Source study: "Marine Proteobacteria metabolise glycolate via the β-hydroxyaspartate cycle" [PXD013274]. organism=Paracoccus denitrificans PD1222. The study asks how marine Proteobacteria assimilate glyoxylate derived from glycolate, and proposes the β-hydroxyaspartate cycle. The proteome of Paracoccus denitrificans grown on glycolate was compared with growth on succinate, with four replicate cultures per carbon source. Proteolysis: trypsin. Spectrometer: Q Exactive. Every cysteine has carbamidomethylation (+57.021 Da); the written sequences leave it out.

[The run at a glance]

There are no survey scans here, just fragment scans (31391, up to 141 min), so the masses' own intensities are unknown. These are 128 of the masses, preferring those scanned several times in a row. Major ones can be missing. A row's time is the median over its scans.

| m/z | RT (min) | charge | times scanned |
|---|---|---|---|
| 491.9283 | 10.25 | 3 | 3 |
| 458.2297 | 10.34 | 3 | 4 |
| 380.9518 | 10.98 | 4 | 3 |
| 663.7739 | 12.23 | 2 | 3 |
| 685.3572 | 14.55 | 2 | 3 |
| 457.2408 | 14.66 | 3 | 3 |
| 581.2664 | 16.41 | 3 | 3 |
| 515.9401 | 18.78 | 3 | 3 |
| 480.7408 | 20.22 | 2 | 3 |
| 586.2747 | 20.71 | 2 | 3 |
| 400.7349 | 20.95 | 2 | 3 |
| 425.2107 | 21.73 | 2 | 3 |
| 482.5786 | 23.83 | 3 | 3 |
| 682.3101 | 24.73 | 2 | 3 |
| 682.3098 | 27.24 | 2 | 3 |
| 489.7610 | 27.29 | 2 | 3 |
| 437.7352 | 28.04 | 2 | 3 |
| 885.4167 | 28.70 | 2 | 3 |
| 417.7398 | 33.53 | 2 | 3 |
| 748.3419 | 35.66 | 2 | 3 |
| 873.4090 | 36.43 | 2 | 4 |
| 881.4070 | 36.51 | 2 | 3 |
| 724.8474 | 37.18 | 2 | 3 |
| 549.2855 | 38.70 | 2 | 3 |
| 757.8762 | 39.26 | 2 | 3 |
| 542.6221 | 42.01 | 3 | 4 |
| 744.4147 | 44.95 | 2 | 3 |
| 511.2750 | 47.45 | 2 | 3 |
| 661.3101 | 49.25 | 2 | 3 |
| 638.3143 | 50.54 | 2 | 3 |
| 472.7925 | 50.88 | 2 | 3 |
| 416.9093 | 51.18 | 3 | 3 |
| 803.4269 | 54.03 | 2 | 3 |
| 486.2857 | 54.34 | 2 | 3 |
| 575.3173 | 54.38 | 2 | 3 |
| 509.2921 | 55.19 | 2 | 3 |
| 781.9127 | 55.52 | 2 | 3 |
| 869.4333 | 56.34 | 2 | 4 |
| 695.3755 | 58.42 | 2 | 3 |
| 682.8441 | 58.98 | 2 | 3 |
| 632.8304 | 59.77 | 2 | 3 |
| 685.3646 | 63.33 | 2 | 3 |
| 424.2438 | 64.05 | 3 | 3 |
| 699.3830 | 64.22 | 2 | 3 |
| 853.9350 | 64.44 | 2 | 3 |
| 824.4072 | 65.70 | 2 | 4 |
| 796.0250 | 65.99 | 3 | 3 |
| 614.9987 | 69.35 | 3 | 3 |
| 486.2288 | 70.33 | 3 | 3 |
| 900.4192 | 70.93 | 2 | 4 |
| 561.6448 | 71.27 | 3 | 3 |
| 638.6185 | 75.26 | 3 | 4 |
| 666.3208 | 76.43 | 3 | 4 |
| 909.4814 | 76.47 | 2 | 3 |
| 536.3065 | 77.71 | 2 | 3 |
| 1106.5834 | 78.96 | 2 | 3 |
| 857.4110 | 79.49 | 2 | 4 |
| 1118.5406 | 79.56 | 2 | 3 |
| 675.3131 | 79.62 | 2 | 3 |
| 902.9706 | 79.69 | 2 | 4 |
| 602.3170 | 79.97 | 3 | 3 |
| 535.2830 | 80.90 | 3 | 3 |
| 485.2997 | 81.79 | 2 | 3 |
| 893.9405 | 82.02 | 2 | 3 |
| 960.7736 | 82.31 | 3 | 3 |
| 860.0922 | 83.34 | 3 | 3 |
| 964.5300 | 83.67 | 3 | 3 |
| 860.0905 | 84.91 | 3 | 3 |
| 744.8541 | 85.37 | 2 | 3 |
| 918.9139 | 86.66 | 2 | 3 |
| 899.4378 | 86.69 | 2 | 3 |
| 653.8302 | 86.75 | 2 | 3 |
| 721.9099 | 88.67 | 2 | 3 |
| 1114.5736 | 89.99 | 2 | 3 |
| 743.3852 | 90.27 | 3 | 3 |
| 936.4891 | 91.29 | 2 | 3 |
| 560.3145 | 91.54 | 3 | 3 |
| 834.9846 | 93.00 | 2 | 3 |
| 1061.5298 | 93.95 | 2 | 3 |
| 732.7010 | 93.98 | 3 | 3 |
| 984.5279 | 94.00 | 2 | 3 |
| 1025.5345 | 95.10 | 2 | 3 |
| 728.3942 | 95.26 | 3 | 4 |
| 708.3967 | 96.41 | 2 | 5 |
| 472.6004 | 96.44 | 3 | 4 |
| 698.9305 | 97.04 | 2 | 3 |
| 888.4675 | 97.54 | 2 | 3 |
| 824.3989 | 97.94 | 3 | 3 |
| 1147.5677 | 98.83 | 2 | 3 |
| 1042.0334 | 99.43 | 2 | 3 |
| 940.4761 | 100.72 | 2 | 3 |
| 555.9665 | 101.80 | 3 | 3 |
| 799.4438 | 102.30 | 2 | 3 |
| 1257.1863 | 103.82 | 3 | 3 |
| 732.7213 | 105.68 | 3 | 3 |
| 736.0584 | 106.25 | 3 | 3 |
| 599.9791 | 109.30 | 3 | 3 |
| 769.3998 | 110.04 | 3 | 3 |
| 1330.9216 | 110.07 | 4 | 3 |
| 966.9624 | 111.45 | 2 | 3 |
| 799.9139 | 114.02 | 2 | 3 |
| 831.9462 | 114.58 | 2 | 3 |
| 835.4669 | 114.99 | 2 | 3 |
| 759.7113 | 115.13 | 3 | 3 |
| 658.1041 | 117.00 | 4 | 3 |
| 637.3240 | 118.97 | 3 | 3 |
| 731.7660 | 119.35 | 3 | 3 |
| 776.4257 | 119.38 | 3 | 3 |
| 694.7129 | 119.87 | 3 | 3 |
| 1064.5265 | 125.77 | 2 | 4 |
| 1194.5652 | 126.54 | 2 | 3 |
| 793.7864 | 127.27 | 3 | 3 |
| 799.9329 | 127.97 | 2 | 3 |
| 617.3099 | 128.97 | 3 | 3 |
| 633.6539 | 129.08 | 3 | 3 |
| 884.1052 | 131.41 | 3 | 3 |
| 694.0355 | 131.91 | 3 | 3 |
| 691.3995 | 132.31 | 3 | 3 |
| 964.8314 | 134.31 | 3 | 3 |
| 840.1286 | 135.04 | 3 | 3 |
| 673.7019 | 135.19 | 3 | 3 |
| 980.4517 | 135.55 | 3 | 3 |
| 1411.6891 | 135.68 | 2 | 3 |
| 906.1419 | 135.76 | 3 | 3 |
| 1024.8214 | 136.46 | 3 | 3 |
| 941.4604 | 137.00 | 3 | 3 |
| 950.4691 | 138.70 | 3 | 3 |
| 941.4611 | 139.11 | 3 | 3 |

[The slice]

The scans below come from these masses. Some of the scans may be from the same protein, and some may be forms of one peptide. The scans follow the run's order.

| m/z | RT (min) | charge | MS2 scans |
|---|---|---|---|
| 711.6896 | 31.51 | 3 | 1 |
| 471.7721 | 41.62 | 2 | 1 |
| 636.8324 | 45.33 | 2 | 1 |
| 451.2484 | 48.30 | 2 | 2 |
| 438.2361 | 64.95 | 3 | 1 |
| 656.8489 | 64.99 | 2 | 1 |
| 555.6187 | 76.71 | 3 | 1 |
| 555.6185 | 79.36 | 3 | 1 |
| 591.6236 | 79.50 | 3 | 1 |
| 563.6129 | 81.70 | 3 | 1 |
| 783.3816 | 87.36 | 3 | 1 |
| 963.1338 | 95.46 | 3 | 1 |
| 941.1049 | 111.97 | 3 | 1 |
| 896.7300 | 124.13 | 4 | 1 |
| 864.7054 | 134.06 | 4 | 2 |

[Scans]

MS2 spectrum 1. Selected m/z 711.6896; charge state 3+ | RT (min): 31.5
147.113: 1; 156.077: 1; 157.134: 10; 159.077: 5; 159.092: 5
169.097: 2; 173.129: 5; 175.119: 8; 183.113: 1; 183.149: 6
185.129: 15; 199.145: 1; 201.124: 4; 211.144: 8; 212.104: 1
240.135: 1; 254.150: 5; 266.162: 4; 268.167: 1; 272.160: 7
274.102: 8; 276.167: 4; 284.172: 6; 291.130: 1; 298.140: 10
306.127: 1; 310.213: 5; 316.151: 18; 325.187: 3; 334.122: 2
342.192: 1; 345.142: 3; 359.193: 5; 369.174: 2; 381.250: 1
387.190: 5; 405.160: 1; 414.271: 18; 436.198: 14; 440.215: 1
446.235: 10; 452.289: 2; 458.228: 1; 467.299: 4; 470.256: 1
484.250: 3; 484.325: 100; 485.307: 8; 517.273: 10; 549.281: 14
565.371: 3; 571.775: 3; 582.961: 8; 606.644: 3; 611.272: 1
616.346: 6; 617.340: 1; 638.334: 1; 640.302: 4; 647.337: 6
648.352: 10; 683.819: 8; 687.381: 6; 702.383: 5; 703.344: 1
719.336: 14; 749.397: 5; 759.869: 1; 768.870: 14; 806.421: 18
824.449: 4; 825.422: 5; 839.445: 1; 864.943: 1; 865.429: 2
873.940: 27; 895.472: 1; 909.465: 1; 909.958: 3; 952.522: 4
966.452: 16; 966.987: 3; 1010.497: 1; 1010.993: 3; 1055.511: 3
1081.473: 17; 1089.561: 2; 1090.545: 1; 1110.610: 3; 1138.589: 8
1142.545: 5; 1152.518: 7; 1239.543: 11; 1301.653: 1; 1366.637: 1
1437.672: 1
Marked peaks: 175.12 [y1 +R], 446.24 [y4 +PSS], 517.27 [y5 +A], 616.35 [y6 +V], 687.38 [y7 +A], 824.45 [y8 +H], 895.47 [y9 +A], 1055.51 [y10 +C], 1142.55 [y11 +S], 571.78 [y11^2], 640.30 [y12^2 +H], 1366.64 [y13 +S], 683.82 [y13^2], 1437.67 [y14 +A], 719.34 [y14^2], 768.87 [y15^2 +V], 825.42 [y16^2 +L], 873.94 [y17^2 +P], 909.47 [y18^2 +A], 606.64 [y18^3], 966.99 [y19^2 +D], 1010.50 [y20^2 +S], 201.12 [b2 +LS], 316.15 [b3 +D], 387.19 [b4 +A], 484.25 [b5 +P], 806.42 [y8-18], 759.87 [y15-18^2], 864.94 [y17-18^2], 865.43 [y17-17^2], 183.11 [b2-18], 298.14 [b3-18], 369.17 [b4-18], 173.13 [a2], 359.19 [a4], 268.17 [VAP internal], 274.10 [SDA internal], 310.21 [PLV internal], 381.25 [APLV internal], 1010.99 [y20^2 M+1]
Putative peptide: LSDAPLVASHSCAHAVAPSSR - 0.99
Likely interfering peptide: LASADCGTVICTR (2+, m/z 712.34): 185.13 [b2], 272.16 [b3], 276.17 [y2], 436.20 [y3], 458.23 [b5], 549.28 [y4], 648.35 [y5], 749.40 [y6], 966.45 [y8], 1152.52 [y10]

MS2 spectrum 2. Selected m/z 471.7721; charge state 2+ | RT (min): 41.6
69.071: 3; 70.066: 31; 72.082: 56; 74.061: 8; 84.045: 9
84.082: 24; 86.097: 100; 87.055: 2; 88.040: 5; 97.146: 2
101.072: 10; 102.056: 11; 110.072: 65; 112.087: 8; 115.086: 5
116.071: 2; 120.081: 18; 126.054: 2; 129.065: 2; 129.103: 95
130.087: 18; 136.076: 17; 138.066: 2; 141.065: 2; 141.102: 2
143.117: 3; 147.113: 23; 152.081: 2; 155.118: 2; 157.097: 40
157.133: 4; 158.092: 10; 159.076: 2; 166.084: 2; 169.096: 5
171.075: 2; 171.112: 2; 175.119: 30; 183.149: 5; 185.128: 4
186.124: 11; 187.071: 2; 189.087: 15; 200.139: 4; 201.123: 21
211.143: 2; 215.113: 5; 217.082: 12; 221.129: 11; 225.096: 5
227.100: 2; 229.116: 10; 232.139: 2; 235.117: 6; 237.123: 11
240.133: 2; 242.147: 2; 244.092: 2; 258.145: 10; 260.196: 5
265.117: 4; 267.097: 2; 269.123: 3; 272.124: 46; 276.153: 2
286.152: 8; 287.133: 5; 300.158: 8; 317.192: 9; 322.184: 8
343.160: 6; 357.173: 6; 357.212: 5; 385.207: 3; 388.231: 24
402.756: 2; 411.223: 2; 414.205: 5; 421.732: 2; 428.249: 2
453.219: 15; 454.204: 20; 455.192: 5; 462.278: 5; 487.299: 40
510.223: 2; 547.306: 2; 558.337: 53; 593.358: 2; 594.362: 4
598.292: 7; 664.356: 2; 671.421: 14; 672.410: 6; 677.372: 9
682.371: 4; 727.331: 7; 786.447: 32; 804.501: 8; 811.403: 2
Marked peaks: 175.12 [y1 +R], 317.19 [y3 +AA], 388.23 [y4 +A], 487.30 [y5 +V], 558.34 [y6 +A], 671.42 [y7 +L], 786.45 [y8 +D], 157.10 [b2 +GV], 272.12 [b3 +D], 385.21 [b4 +L], 158.09 [y1-17], 129.10 [a2], 357.21 [a4], 143.12 [AV-28 internal], 157.13 [LA-28 internal], 171.11 [AV internal], 185.13 [LA internal], 300.16 [DLA internal], 72.08 [imm. V], 86.10 [imm. L/I], 88.04 [imm. D], 112.09 [imm. R-17]
Putative peptide: GVDLAVAAAR - 0.99

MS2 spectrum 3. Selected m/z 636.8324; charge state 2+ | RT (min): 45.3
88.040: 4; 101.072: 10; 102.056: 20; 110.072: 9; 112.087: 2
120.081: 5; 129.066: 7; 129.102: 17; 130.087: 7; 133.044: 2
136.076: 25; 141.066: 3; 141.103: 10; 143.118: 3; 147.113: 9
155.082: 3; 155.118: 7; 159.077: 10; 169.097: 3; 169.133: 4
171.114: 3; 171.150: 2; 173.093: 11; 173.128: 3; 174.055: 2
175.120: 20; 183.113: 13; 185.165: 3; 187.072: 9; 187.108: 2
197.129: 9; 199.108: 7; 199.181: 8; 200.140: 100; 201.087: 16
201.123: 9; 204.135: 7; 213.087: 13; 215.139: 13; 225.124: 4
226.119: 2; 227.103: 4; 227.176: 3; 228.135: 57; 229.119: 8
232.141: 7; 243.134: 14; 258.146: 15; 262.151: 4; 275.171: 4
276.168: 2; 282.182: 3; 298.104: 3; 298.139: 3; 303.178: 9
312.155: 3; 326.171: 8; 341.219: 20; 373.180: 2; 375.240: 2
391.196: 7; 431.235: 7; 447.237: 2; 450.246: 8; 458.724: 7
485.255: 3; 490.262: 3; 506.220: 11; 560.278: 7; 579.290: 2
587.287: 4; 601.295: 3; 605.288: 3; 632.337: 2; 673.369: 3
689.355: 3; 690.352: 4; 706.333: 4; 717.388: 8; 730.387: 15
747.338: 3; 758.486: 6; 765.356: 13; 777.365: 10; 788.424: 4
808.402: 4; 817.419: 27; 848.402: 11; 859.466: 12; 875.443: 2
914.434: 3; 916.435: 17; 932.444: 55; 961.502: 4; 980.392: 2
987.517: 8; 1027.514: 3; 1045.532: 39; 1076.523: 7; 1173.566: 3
Marked peaks: 175.12 [y1 +R], 303.18 [y3 +GA], 431.24 [y4 +Q], 560.28 [y5 +E], 673.37 [y6 +I], 730.39 [y7 +G], 817.42 [y8 +S], 932.44 [y9 +D], 1045.53 [y10 +I], 228.14 [b2 +NL], 341.22 [b3 +I], 1027.51 [b10], 914.43 [y9-18], 200.14 [a2], 258.15 [SGI internal], 88.04 [imm. D], 101.07 [imm. Q], 102.06 [imm. E], 112.09 [imm. R-17]
Putative peptide: NLIDSGIEQGAR - 0.99
Likely interfering peptide: VPDLAAQMGNTR (2+, m/z 636.82): 197.13 [b2], 276.17 [y2], 312.16 [b3], 706.33 [y6], 777.37 [y7], 848.40 [y8], 1076.52 [y10], 1173.57 [y11]

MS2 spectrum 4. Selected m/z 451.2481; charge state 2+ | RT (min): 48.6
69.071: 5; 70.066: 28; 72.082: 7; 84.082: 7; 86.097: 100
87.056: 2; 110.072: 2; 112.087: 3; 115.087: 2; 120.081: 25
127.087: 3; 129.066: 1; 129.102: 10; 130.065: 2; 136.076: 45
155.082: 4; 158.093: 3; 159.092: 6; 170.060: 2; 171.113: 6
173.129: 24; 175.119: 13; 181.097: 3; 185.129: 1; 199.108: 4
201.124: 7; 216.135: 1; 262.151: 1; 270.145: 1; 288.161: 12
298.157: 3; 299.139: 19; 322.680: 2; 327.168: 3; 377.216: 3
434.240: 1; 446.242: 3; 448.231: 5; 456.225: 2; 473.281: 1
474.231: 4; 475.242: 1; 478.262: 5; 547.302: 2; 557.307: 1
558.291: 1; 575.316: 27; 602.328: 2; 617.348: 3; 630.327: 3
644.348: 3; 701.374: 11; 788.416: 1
Marked peaks: 175.12 [y1 +R], 262.15 [y2 +S], 448.23 [y3 +W], 547.30 [y4 +V], 644.35 [y5 +P], 322.68 [y5^2], 701.37 [y6 +G], 201.12 [b2 +SL], 158.09 [y1-17], 173.13 [a2], 127.09 [GP-28 internal], 155.08 [GP internal], 171.11 [LG internal], 70.07 [imm. P], 72.08 [imm. V], 86.10 [imm. L/I], 112.09 [imm. R-17], 159.09 [imm. W]
Putative peptide: SLGPVWSR - 0.99

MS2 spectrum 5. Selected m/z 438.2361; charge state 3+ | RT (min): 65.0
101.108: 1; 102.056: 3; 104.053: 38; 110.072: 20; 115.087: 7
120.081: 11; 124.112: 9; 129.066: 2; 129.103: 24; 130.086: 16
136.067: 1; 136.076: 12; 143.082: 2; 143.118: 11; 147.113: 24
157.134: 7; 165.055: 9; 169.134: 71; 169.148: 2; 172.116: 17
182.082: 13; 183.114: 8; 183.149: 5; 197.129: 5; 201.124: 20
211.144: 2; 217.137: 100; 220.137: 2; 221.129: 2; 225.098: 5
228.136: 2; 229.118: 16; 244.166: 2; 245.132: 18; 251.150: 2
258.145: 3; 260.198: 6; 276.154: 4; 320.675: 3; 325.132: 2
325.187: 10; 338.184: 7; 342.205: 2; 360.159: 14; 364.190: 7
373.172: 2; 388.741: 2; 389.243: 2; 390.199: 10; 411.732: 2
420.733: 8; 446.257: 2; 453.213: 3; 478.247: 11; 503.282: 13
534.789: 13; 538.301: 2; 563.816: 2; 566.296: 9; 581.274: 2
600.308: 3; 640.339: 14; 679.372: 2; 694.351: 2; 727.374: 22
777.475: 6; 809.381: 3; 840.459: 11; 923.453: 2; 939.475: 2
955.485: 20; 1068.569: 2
Marked peaks: 147.11 [y1 +K], 276.15 [y2 +E], 390.20 [y3 +N], 503.28 [y4 +L], 640.34 [y5 +H], 320.68 [y5^2], 727.37 [y6 +S], 364.19 [y6^2], 840.46 [y7 +L], 420.73 [y7^2], 955.49 [y8 +D], 478.25 [y8^2], 1068.57 [y9 +L], 534.79 [y9^2], 600.31 [y10^2 +M], 245.13 [b2 +IM], 129.10 [y1-18], 130.09 [y1-17], 258.15 [y2-18], 373.17 [y3-17], 411.73 [y7-18^2], 217.14 [a2], 183.11 [LS-18 internal], 201.12 [LS internal], 225.10 [SH internal], 228.14 [LN internal], 229.12 [LD internal], 251.15 [HL internal], 338.18 [LSH internal], 342.21 [LDL internal], 360.16 [MLD internal], 101.11 [imm. K], 102.06 [imm. E], 104.05 [imm. M], 110.07 [imm. H]
Putative peptide: IMLDLSHLNEK - 0.99

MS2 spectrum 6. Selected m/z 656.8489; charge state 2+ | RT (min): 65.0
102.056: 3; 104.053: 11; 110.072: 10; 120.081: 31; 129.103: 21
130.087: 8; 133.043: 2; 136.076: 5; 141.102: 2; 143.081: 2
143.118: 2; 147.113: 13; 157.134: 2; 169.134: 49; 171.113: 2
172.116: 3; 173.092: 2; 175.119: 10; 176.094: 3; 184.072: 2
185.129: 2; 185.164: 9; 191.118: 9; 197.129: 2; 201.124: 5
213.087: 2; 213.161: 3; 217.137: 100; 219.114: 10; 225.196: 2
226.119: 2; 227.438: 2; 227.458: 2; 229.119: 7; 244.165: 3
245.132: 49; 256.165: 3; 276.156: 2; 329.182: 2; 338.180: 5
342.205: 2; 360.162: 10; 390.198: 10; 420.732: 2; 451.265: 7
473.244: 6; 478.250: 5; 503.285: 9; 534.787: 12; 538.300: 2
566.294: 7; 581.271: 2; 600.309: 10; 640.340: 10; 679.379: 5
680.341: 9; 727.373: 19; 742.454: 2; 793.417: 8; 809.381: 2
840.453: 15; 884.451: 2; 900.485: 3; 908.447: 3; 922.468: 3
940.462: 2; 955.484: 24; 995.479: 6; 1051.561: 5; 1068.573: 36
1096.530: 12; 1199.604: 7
The same neutral mass as scan 5, at another charge and at about the same time. The peaks in common include scan 5's y6, y7, y7^2, y8, y8^2, y9, y9^2 and y10^2.
Marked peaks: 147.11 [y1 +K], 276.16 [y2 +E], 390.20 [y3 +N], 503.29 [y4 +L], 640.34 [y5 +H], 727.37 [y6 +S], 840.45 [y7 +L], 420.73 [y7^2], 955.48 [y8 +D], 478.25 [y8^2], 1068.57 [y9 +L], 534.79 [y9^2], 1199.60 [y10 +M], 600.31 [y10^2], 245.13 [b2 +IM], 473.24 [b4 +LD], 129.10 [y1-18], 130.09 [y1-17], 217.14 [a2], 201.12 [LS internal], 229.12 [LD internal], 342.21 [LDL internal], 360.16 [MLD internal], 102.06 [imm. E], 104.05 [imm. M], 110.07 [imm. H]
Putative peptide: IMLDLSHLNEK - 0.99
Likely interfering peptide: FATSDLNDLYR (2+, m/z 657.82): 175.12 [y1], 219.11 [b2], 338.18 [y2], 451.27 [y3], 566.29 [y4], 680.34 [y5], 793.42 [y6], 908.45 [y7], 995.48 [y8], 1096.53 [y9]

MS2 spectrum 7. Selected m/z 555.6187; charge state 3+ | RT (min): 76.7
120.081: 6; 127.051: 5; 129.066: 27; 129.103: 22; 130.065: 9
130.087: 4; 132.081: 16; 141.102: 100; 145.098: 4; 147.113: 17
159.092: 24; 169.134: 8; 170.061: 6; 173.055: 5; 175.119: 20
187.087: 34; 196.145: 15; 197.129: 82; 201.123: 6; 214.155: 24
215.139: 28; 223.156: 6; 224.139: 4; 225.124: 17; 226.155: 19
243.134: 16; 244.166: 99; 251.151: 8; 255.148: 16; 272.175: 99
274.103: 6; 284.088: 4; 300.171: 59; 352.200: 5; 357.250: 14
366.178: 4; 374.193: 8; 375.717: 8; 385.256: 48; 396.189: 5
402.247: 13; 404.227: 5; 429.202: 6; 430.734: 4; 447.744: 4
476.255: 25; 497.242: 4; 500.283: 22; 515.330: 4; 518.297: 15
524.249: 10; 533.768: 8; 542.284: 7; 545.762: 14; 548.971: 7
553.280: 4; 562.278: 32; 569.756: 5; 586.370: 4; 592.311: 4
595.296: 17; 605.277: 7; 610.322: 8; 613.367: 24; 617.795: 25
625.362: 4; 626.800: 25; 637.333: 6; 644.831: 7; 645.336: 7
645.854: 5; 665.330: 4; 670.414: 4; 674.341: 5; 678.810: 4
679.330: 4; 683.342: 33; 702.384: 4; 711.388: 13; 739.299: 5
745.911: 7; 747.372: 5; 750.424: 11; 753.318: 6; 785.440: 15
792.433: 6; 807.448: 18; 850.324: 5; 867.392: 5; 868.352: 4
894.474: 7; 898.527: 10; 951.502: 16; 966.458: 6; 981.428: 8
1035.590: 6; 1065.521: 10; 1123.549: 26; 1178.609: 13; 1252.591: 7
Marked peaks: 175.12 [y1 +R], 272.18 [y2 +P], 385.26 [y3 +L], 500.28 [y4 +D], 613.37 [y5 +L], 750.42 [y6 +H], 375.72 [y6^2], 807.45 [y7 +G], 404.23 [y7^2], 894.47 [y8 +S], 447.74 [y8^2], 951.50 [y9 +G], 476.26 [y9^2], 533.77 [y10^2 +D], 1123.55 [y11 +G], 562.28 [y11^2], 1252.59 [y12 +E], 626.80 [y12^2], 683.34 [y13^2 +L], 300.17 [b2 +LW], 255.15 [y2-17], 617.80 [y12-18^2], 674.34 [y13-18^2], 366.18 [HLD internal], 159.09 [imm. W]
Putative peptide: LWLEGDGSGHLDLPR - 0.99

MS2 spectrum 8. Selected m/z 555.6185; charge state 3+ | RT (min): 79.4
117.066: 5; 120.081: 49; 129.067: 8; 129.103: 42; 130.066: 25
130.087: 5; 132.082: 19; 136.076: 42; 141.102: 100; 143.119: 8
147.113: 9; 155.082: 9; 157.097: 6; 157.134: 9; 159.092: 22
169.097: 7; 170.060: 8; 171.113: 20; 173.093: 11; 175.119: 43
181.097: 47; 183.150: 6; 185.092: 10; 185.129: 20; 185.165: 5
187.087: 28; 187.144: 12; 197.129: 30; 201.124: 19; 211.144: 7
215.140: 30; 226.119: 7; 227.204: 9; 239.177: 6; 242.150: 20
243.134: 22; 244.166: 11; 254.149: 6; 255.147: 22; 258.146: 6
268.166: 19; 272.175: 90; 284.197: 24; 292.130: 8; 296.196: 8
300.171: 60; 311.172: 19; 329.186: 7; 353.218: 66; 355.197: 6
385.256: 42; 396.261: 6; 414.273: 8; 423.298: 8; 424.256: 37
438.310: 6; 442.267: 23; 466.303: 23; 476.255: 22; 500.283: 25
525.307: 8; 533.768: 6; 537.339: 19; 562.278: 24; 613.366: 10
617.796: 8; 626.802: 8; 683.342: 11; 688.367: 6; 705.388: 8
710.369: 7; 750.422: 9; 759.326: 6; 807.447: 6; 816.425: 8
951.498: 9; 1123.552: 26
The same precursor as scan 7, but 3 min later. Shared peaks include that scan's y7, y9, y9^2, y10^2, y11, y11^2, y12^2 and y13^2.
Marked peaks: 175.12 [y1 +R], 272.18 [y2 +P], 385.26 [y3 +L], 500.28 [y4 +D], 613.37 [y5 +L], 750.42 [y6 +H], 807.45 [y7 +G], 951.50 [y9 +GS], 476.26 [y9^2], 533.77 [y10^2 +D], 1123.55 [y11 +G], 562.28 [y11^2], 626.80 [y12^2 +E], 683.34 [y13^2 +L], 300.17 [b2 +LW], 255.15 [y2-17], 617.80 [y12-18^2], 159.09 [imm. W]
Putative peptide: LWLEGDGSGHLDLPR - 0.99

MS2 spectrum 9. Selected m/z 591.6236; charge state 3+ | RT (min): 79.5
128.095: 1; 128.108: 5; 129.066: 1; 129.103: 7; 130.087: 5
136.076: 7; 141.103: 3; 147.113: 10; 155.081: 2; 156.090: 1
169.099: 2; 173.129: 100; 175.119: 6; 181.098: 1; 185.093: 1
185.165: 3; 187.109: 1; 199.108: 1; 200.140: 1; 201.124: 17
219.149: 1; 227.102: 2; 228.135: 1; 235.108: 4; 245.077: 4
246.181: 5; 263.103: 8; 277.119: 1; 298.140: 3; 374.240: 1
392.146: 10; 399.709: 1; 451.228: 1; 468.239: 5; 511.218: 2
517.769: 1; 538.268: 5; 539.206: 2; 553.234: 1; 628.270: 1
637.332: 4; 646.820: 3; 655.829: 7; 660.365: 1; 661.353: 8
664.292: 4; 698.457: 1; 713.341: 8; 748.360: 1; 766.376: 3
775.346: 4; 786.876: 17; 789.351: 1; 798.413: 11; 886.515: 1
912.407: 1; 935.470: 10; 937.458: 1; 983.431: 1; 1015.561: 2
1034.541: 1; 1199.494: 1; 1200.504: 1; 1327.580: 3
Marked peaks: 147.11 [y1 +K], 246.18 [y2 +V], 374.24 [y3 +Q], 661.35 [y6 +ASE], 798.41 [y7 +H], 399.71 [y7^2], 935.47 [y8 +H], 468.24 [y8^2], 1034.54 [y9 +V], 517.77 [y9^2], 655.83 [y11^2 +EF], 713.34 [y12^2 +D], 786.88 [y13^2 +F], 201.12 [b2 +SI], 129.10 [y1-18], 130.09 [y1-17], 646.82 [y11-18^2], 173.13 [a2], 200.14 [QV-28 internal], 228.14 [QV internal], 235.11 [FD-28 internal], 245.08 [DE internal], 263.10 [FD internal], 277.12 [EF internal], 392.15 [FDE internal]
Putative peptide: SIFDEFVHHASEQVK - 0.99

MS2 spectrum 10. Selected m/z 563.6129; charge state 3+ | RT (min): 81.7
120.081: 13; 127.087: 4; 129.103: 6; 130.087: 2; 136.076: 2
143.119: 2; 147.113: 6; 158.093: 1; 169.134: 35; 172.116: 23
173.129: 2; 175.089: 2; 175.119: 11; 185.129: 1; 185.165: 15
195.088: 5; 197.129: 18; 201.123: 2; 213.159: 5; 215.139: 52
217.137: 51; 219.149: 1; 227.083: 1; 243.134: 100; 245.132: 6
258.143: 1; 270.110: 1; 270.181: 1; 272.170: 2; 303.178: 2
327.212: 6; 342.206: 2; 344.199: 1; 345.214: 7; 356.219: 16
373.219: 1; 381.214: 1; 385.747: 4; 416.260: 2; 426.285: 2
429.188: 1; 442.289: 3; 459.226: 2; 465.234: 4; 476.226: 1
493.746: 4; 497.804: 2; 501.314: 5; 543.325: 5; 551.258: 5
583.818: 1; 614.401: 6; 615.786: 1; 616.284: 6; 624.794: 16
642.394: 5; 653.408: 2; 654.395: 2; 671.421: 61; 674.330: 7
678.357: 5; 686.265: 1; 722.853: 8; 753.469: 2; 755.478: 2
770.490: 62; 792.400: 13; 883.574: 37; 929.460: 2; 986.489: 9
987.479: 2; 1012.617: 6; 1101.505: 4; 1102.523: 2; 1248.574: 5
Marked peaks: 175.12 [y1 +R], 303.18 [y2 +Q], 416.26 [y3 +L], 678.36 [y5 +DF], 792.40 [y6 +N], 929.46 [y7 +H], 465.23 [y7^2], 986.49 [y8 +G], 493.75 [y8^2], 1101.51 [y9 +D], 551.26 [y9^2], 1248.57 [y10 +F], 624.79 [y10^2], 674.33 [y11^2 +V], 722.85 [y12^2 +P], 245.13 [b2 +MI], 158.09 [y1-17], 615.79 [y10-18^2], 616.28 [y10-17^2], 217.14 [a2], 344.20 [PVF internal], 459.23 [PVFD internal], 120.08 [imm. F]
Putative peptide: MIPVFDGHNDFLQR - 0.99

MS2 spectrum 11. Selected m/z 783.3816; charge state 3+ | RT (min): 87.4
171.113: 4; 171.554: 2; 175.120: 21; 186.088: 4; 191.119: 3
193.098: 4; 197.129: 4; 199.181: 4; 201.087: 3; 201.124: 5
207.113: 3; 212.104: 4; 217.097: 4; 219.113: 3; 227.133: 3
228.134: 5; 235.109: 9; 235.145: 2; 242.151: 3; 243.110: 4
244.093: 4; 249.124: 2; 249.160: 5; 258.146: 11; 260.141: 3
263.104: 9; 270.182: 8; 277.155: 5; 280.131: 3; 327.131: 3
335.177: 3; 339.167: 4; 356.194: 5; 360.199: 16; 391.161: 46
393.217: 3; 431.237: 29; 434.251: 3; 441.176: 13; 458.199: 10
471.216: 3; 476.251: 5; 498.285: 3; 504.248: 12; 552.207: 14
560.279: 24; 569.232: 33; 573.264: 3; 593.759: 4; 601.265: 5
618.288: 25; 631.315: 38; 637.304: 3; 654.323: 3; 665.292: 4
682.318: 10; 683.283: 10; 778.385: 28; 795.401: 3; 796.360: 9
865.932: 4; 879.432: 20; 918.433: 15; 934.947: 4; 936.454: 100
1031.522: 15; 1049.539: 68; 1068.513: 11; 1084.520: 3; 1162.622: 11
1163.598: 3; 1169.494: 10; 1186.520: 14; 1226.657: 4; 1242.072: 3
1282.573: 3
Marked peaks: 175.12 [y1 +R], 360.20 [y3 +GQ], 431.24 [y4 +A], 560.28 [y5 +E], 631.32 [y6 +A], 778.39 [y7 +F], 879.43 [y8 +T], 936.45 [y9 +G], 1049.54 [y10 +I], 1162.62 [y11 +I], 865.93 [y16^2], 263.10 [b2 +FD], 391.16 [b3 +Q], 504.25 [b4 +I], 618.29 [b5 +N], 1186.52 [b10], 1031.52 [y10-18], 601.27 [b5-17], 1169.49 [b10-17], 1282.57 [b11-17], 235.11 [a2], 476.25 [a4], 171.11 [IG internal], 186.09 [GQ internal], 191.12 [FA-28 internal], 201.09 [AE internal], 212.10 [NP internal], 219.11 [FA internal], 228.13 [IN internal], 242.15 [QI internal], 243.11 [NQ internal], 244.09 [DQ internal], 249.12 [TF internal], 327.13 [PND internal], 356.19 [QIN internal], 441.18 [NPND internal], 471.22 [DQIN internal], 569.23 [PNDNQ internal], 682.32 [PNDNQI internal]
Putative peptide: FDQINPNDNQIIGTFAEAGQR - 0.99

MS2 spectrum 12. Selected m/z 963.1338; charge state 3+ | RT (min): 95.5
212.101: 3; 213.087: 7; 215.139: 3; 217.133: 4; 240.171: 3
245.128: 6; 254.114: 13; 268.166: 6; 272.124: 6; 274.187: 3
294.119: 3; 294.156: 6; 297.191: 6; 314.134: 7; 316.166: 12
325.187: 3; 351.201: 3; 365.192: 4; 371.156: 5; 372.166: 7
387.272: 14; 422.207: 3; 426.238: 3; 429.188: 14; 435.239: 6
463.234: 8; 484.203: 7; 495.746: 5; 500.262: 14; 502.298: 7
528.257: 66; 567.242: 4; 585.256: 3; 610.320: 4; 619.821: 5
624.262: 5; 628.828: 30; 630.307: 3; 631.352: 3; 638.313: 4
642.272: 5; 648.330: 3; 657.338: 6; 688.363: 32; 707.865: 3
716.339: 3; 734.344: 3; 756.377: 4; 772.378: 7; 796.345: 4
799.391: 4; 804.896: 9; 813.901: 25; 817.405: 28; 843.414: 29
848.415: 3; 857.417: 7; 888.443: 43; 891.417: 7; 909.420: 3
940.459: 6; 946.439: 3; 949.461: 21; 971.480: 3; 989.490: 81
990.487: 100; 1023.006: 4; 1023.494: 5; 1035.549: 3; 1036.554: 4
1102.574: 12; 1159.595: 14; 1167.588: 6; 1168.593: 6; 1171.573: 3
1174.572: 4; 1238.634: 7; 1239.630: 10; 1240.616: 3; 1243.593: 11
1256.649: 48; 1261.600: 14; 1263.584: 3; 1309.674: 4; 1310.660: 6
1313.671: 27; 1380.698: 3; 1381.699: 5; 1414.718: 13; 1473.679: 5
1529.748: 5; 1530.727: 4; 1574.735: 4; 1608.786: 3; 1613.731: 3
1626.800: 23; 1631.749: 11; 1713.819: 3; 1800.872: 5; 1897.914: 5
Marked peaks: 274.19 [y2 +VR], 387.27 [y3 +L], 502.30 [y4 +D], 688.36 [y6 +GE], 817.41 [y7 +E], 888.44 [y8 +A], 989.49 [y9 +T], 1102.57 [y10 +L], 1159.60 [y11 +G], 1256.65 [y12 +P], 628.83 [y12^2], 1313.67 [y13 +G], 657.34 [y13^2], 1414.72 [y14 +T], 707.87 [y14^2], 1529.75 [y15 +D], 1626.80 [y16 +P], 813.90 [y16^2], 1713.82 [y17 +S], 857.42 [y17^2], 1800.87 [y18 +S], 1897.91 [y19 +P], 949.46 [y19^2], 372.17 [b3 +YAH], 429.19 [b4 +G], 528.26 [b5 +V], 772.38 [b7 +PF], 843.41 [b8 +A], 422.21 [b8^2], 990.49 [b9 +F], 495.75 [b9^2], 1174.57 [b11 +PS], 1261.60 [b12 +S], 1473.68 [b14 +PD], 1574.74 [b15 +T], 1631.75 [b16 +G], 799.39 [y7-18], 971.48 [y9-18], 1238.63 [y12-18], 1239.63 [y12-17], 619.82 [y12-18^2], 648.33 [y13-18^2], 756.38 [y15-18^2], 1608.79 [y16-18], 804.90 [y16-18^2], 848.42 [y17-18^2], 940.46 [y19-18^2], 1171.57 [y23-18^2], 1243.59 [b12-18], 1613.73 [b16-18], 500.26 [a5], 212.10 [GPG internal], 213.09 [PD internal], 215.14 [LT internal], 217.13 [PF-28 internal], 245.13 [PF internal], 254.11 [PSS-18 internal], 268.17 [PGL internal], 272.12 [PSS internal], 294.16 [HGV internal], 314.13 [PDT internal], 316.17 [PFA internal], 325.19 [GPGL internal], 365.19 [AHGV internal], 371.16 [PDTG internal], 463.23 [PFAF internal], 484.20 [PSSPD internal]
Putative peptide: YAHGVPFAFPSSPDTGPGLTAEGEDLVR - 0.99

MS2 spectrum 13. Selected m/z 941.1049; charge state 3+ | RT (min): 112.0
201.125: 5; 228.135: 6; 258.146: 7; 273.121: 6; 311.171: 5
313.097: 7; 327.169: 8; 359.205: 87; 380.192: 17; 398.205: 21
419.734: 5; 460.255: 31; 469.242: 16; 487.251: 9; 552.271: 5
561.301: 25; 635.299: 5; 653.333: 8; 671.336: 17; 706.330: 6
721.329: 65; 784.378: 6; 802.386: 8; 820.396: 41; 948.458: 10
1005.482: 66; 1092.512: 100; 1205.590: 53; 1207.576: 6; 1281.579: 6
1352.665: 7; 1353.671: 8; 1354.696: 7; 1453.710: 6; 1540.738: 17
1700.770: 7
Marked peaks: 359.21 [y3 +PSR], 460.26 [y4 +T], 561.30 [y5 +T], 721.33 [y6 +C], 948.46 [y8 +QV], 1005.48 [y9 +G], 1092.51 [y10 +S], 1205.59 [y11 +L], 1352.67 [y12 +F], 1453.71 [y13 +T], 1540.74 [y14 +S], 1700.77 [y15 +C], 258.15 [b3 +SVA], 487.25 [b6 +SAA], 820.40 [b9 +TTM], 1281.58 [b13], 327.17 [b4-18], 398.21 [b5-18], 469.24 [b6-18], 671.34 [b8-18], 802.39 [b9-18], 201.13 [LS internal], 228.14 [QV internal], 273.12 [SGQ internal], 1353.67 [y12 M+1]
Putative peptide: SVASAATTMMGLCSTFLSGQVCTTPSR - 0.99

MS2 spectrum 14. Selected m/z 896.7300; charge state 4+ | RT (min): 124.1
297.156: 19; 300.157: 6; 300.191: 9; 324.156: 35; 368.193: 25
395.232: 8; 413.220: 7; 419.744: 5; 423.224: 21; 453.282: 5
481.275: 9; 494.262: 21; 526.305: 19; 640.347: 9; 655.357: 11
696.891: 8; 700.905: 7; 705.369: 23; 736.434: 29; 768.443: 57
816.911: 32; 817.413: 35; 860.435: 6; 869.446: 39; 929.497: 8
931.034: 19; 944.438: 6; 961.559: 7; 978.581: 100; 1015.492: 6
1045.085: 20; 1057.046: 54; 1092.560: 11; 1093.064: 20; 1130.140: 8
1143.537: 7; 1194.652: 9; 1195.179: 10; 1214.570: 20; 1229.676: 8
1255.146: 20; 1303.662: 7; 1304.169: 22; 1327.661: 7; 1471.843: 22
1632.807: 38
Marked peaks: 944.44 [y8], 1015.49 [y9 +A], 1143.54 [y10 +Q], 1214.57 [y11 +A], 1327.66 [y12 +L], 1632.81 [y15 +PHA], 816.91 [y15^2], 1057.05 [y20^2], 1092.56 [y21^2 +A], 1255.15 [y24^2 +PEV], 1303.66 [y25^2 +P], 869.45 [y25^3], 655.36 [b6], 768.44 [b7 +L], 978.58 [b9 +PL], 700.91 [b13^2], 1471.84 [b14 +A], 961.56 [b9-17], 481.28 [b9-17^2], 297.16 [PAQ internal], 300.16 [EVA internal], 324.16 [PPE internal], 368.19 [APAQ internal], 413.22 [PPFA internal], 423.22 [PPEV internal], 494.26 [PPEVA internal], 526.31 [PPFAL internal], 817.41 [y15^2 M+1], 1093.06 [y21^2 M+1]
Putative peptide: KNPPFALPLPPEVAPAQALPHALAQAGHLMAMER - 0.90

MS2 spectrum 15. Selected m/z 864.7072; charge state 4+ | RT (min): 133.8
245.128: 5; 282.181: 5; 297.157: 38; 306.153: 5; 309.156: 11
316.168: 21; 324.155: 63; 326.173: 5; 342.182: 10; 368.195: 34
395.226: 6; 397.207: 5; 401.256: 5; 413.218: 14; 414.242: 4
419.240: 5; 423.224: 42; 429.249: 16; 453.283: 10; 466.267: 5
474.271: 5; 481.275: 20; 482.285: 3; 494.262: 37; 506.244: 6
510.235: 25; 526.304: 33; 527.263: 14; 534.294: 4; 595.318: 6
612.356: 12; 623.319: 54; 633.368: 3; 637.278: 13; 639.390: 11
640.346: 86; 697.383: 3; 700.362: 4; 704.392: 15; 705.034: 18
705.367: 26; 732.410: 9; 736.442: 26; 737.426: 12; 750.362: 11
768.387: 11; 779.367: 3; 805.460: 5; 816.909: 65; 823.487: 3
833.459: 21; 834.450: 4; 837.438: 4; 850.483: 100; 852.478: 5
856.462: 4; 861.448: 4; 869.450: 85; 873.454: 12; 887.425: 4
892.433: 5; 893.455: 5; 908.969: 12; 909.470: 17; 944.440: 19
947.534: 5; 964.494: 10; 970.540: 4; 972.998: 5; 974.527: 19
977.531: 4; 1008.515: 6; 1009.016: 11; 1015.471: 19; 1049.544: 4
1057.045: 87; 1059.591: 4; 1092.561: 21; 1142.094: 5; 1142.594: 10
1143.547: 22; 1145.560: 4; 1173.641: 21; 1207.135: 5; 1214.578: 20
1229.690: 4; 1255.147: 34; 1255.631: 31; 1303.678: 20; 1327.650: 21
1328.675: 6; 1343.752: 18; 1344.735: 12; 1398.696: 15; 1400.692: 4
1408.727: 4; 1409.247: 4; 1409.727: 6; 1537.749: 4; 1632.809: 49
Against scan 14, the neutral mass is about 128.09 Da lighter. The peaks in common include that scan's y12, y15, y15^2, y20^2, y21^2, y24^2, y25^2 and y25^3. Shifted by that mass: scan 14's b6 to 527.26 (b5 here), b7 to 640.35 (b6 here), b9 to 850.48 (b8 here), b14 to 1343.75 (b13 here).
Marked peaks: 506.24 [y4], 637.28 [y5 +M], 750.36 [y6 +L], 887.43 [y7 +H], 944.44 [y8 +G], 1015.47 [y9 +A], 1143.55 [y10 +Q], 1214.58 [y11 +A], 1327.65 [y12 +L], 1398.70 [y13 +A], 768.39 [y14^2 +H], 1632.81 [y15 +P], 816.91 [y15^2], 873.45 [y16^2 +L], 908.97 [y17^2 +A], 973.00 [y18^2 +Q], 1008.52 [y19^2 +A], 1057.05 [y20^2 +P], 705.03 [y20^3], 1092.56 [y21^2 +A], 1142.09 [y22^2 +V], 1255.15 [y24^2 +PE], 1303.68 [y25^2 +P], 869.45 [y25^3], 1408.73 [y27^2 +PL], 309.16 [b3 +NPP], 527.26 [b5 +FA], 640.35 [b6 +L], 850.48 [b8 +PL], 947.53 [b9 +P], 1173.64 [b11 +PE], 1343.75 [b13 +VA], 964.49 [y18-17^2], 510.24 [b5-17], 623.32 [b6-17], 833.46 [b8-17], 1344.74 [b27-18^2], 612.36 [a6], 245.13 [PF internal], 282.18 [ALP internal], 297.16 [PAQ internal], 316.17 [PFA internal], 324.16 [PPE internal], 326.17 [PEV internal], 342.18 [PPF internal], 368.20 [APAQ internal], 397.21 [PEVA internal], 413.22 [PPFA internal], 419.24 [ALPH internal], 423.22 [PPEV internal], 429.25 [PFAL internal], 481.28 [PAQAL internal], 494.26 [PPEVA internal], 526.30 [PPFAL internal], 534.29 [PLPPE internal], 639.39 [PFALPL internal], 705.37 [y20^3 M+1], 909.47 [y17^2 M+1], 1009.02 [y19^2 M+1], 1142.59 [y22^2 M+1]
Putative peptide: NPPFALPLPPEVAPAQALPHALAQAGHLMAMER - 0.99

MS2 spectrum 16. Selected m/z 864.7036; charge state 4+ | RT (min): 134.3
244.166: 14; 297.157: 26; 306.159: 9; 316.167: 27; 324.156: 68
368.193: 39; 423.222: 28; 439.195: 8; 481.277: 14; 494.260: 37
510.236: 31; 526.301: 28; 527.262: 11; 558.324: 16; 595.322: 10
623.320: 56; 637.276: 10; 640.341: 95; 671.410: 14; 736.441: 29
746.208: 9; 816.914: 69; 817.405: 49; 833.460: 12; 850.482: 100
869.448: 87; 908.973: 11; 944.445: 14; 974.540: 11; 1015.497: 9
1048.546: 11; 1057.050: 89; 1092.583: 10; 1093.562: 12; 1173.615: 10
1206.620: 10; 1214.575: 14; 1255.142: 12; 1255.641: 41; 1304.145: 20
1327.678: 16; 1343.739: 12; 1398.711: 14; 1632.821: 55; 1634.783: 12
Same precursor as scan 15. Shared peaks include scan 15's y13, y15, y15^2, y17^2, y20^2, y21^2, y24^2 and y25^3.
Marked peaks: 637.28 [y5], 944.45 [y8 +GHL], 1015.50 [y9 +A], 1214.58 [y11 +AQ], 1327.68 [y12 +L], 1398.71 [y13 +A], 1632.82 [y15 +PH], 816.91 [y15^2], 908.97 [y17^2 +AL], 1057.05 [y20^2 +PAQ], 1092.58 [y21^2 +A], 1206.62 [y23^2 +EV], 1255.14 [y24^2 +P], 869.45 [y25^3 +P], 527.26 [b5], 640.34 [b6 +L], 850.48 [b8 +PL], 1173.62 [b11 +PPE], 1343.74 [b13 +VA], 1048.55 [y20-17^2], 439.20 [b4-17], 510.24 [b5-17], 623.32 [b6-17], 833.46 [b8-17], 297.16 [PAQ internal], 306.16 [PHA internal], 316.17 [PFA internal], 324.16 [PPE internal], 368.19 [APAQ internal], 423.22 [PPEV internal], 481.28 [PAQAL internal], 494.26 [PPEVA internal], 526.30 [PPFAL internal]
Putative peptide: NPPFALPLPPEVAPAQALPHALAQAGHLMAMER - 0.99

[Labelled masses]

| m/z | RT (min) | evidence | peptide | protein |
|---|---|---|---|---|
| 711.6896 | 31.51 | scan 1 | LSDAPLVASHSCAHAVAPSSR | Dipeptidase AC, Metallo peptidase, MEROPS family M19 (A1B1L5) |
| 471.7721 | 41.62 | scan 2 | GVDLAVAAAR | Aldehyde dehydrogenase (A1B715) |
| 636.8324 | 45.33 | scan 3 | NLIDSGIEQGAR | Aldehyde dehydrogenase (A1B715) |
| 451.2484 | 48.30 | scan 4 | SLGPVWSR | Dipeptidase AC, Metallo peptidase, MEROPS family M19 (A1B1L5) |
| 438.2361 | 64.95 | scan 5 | IMLDLSHLNEK | Dipeptidase AC, Metallo peptidase, MEROPS family M19 (A1B1L5) |
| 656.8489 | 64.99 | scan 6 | IMLDLSHLNEK | Dipeptidase AC, Metallo peptidase, MEROPS family M19 (A1B1L5) |
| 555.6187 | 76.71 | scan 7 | LWLEGDGSGHLDLPR | Dipeptidase AC, Metallo peptidase, MEROPS family M19 (A1B1L5) |
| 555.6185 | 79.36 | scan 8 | LWLEGDGSGHLDLPR | Dipeptidase AC, Metallo peptidase, MEROPS family M19 (A1B1L5) |
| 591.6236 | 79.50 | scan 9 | SIFDEFVHHASEQVK | Aldehyde dehydrogenase (A1B715) |
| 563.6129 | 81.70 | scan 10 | MIPVFDGHNDFLQR | Dipeptidase AC, Metallo peptidase, MEROPS family M19 (A1B1L5) |
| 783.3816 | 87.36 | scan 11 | FDQINPNDNQIIGTFAEAGQR | Aldehyde dehydrogenase (A1B715) |
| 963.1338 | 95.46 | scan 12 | YAHGVPFAFPSSPDTGPGLTAEGEDLVR | Dipeptidase AC, Metallo peptidase, MEROPS family M19 (A1B1L5) |
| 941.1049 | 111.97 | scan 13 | SVASAATTMMGLCSTFLSGQVCTTPSR | Aldehyde dehydrogenase (A1B715) |
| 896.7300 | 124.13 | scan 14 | KNPPFALPLPPEVAPAQALPHALAQAGHLMAMER | Dipeptidase AC, Metallo peptidase, MEROPS family M19 (A1B1L5) |
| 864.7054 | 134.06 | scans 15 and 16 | NPPFALPLPPEVAPAQALPHALAQAGHLMAMER | Dipeptidase AC, Metallo peptidase, MEROPS family M19 (A1B1L5) |

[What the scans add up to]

- Scans 1, 4, 5, 6, 7, 8, 10, 12, 14, 15 and 16: 8 peptides of Dipeptidase AC, Metallo peptidase, MEROPS family M19 (Pden_1304, A1B1L5). These scans cover residues 1-14, 25-39, 70-103, 153-160, 164-191, 198-208 and 216-236 of its 349 residues.
- Scans 2, 3, 9, 11 and 13: 5 peptides of Aldehyde dehydrogenase (Pden_3228, A1B715). These scans cover residues 33-63, 281-307, 313-327 and 355-366 of its 499 residues.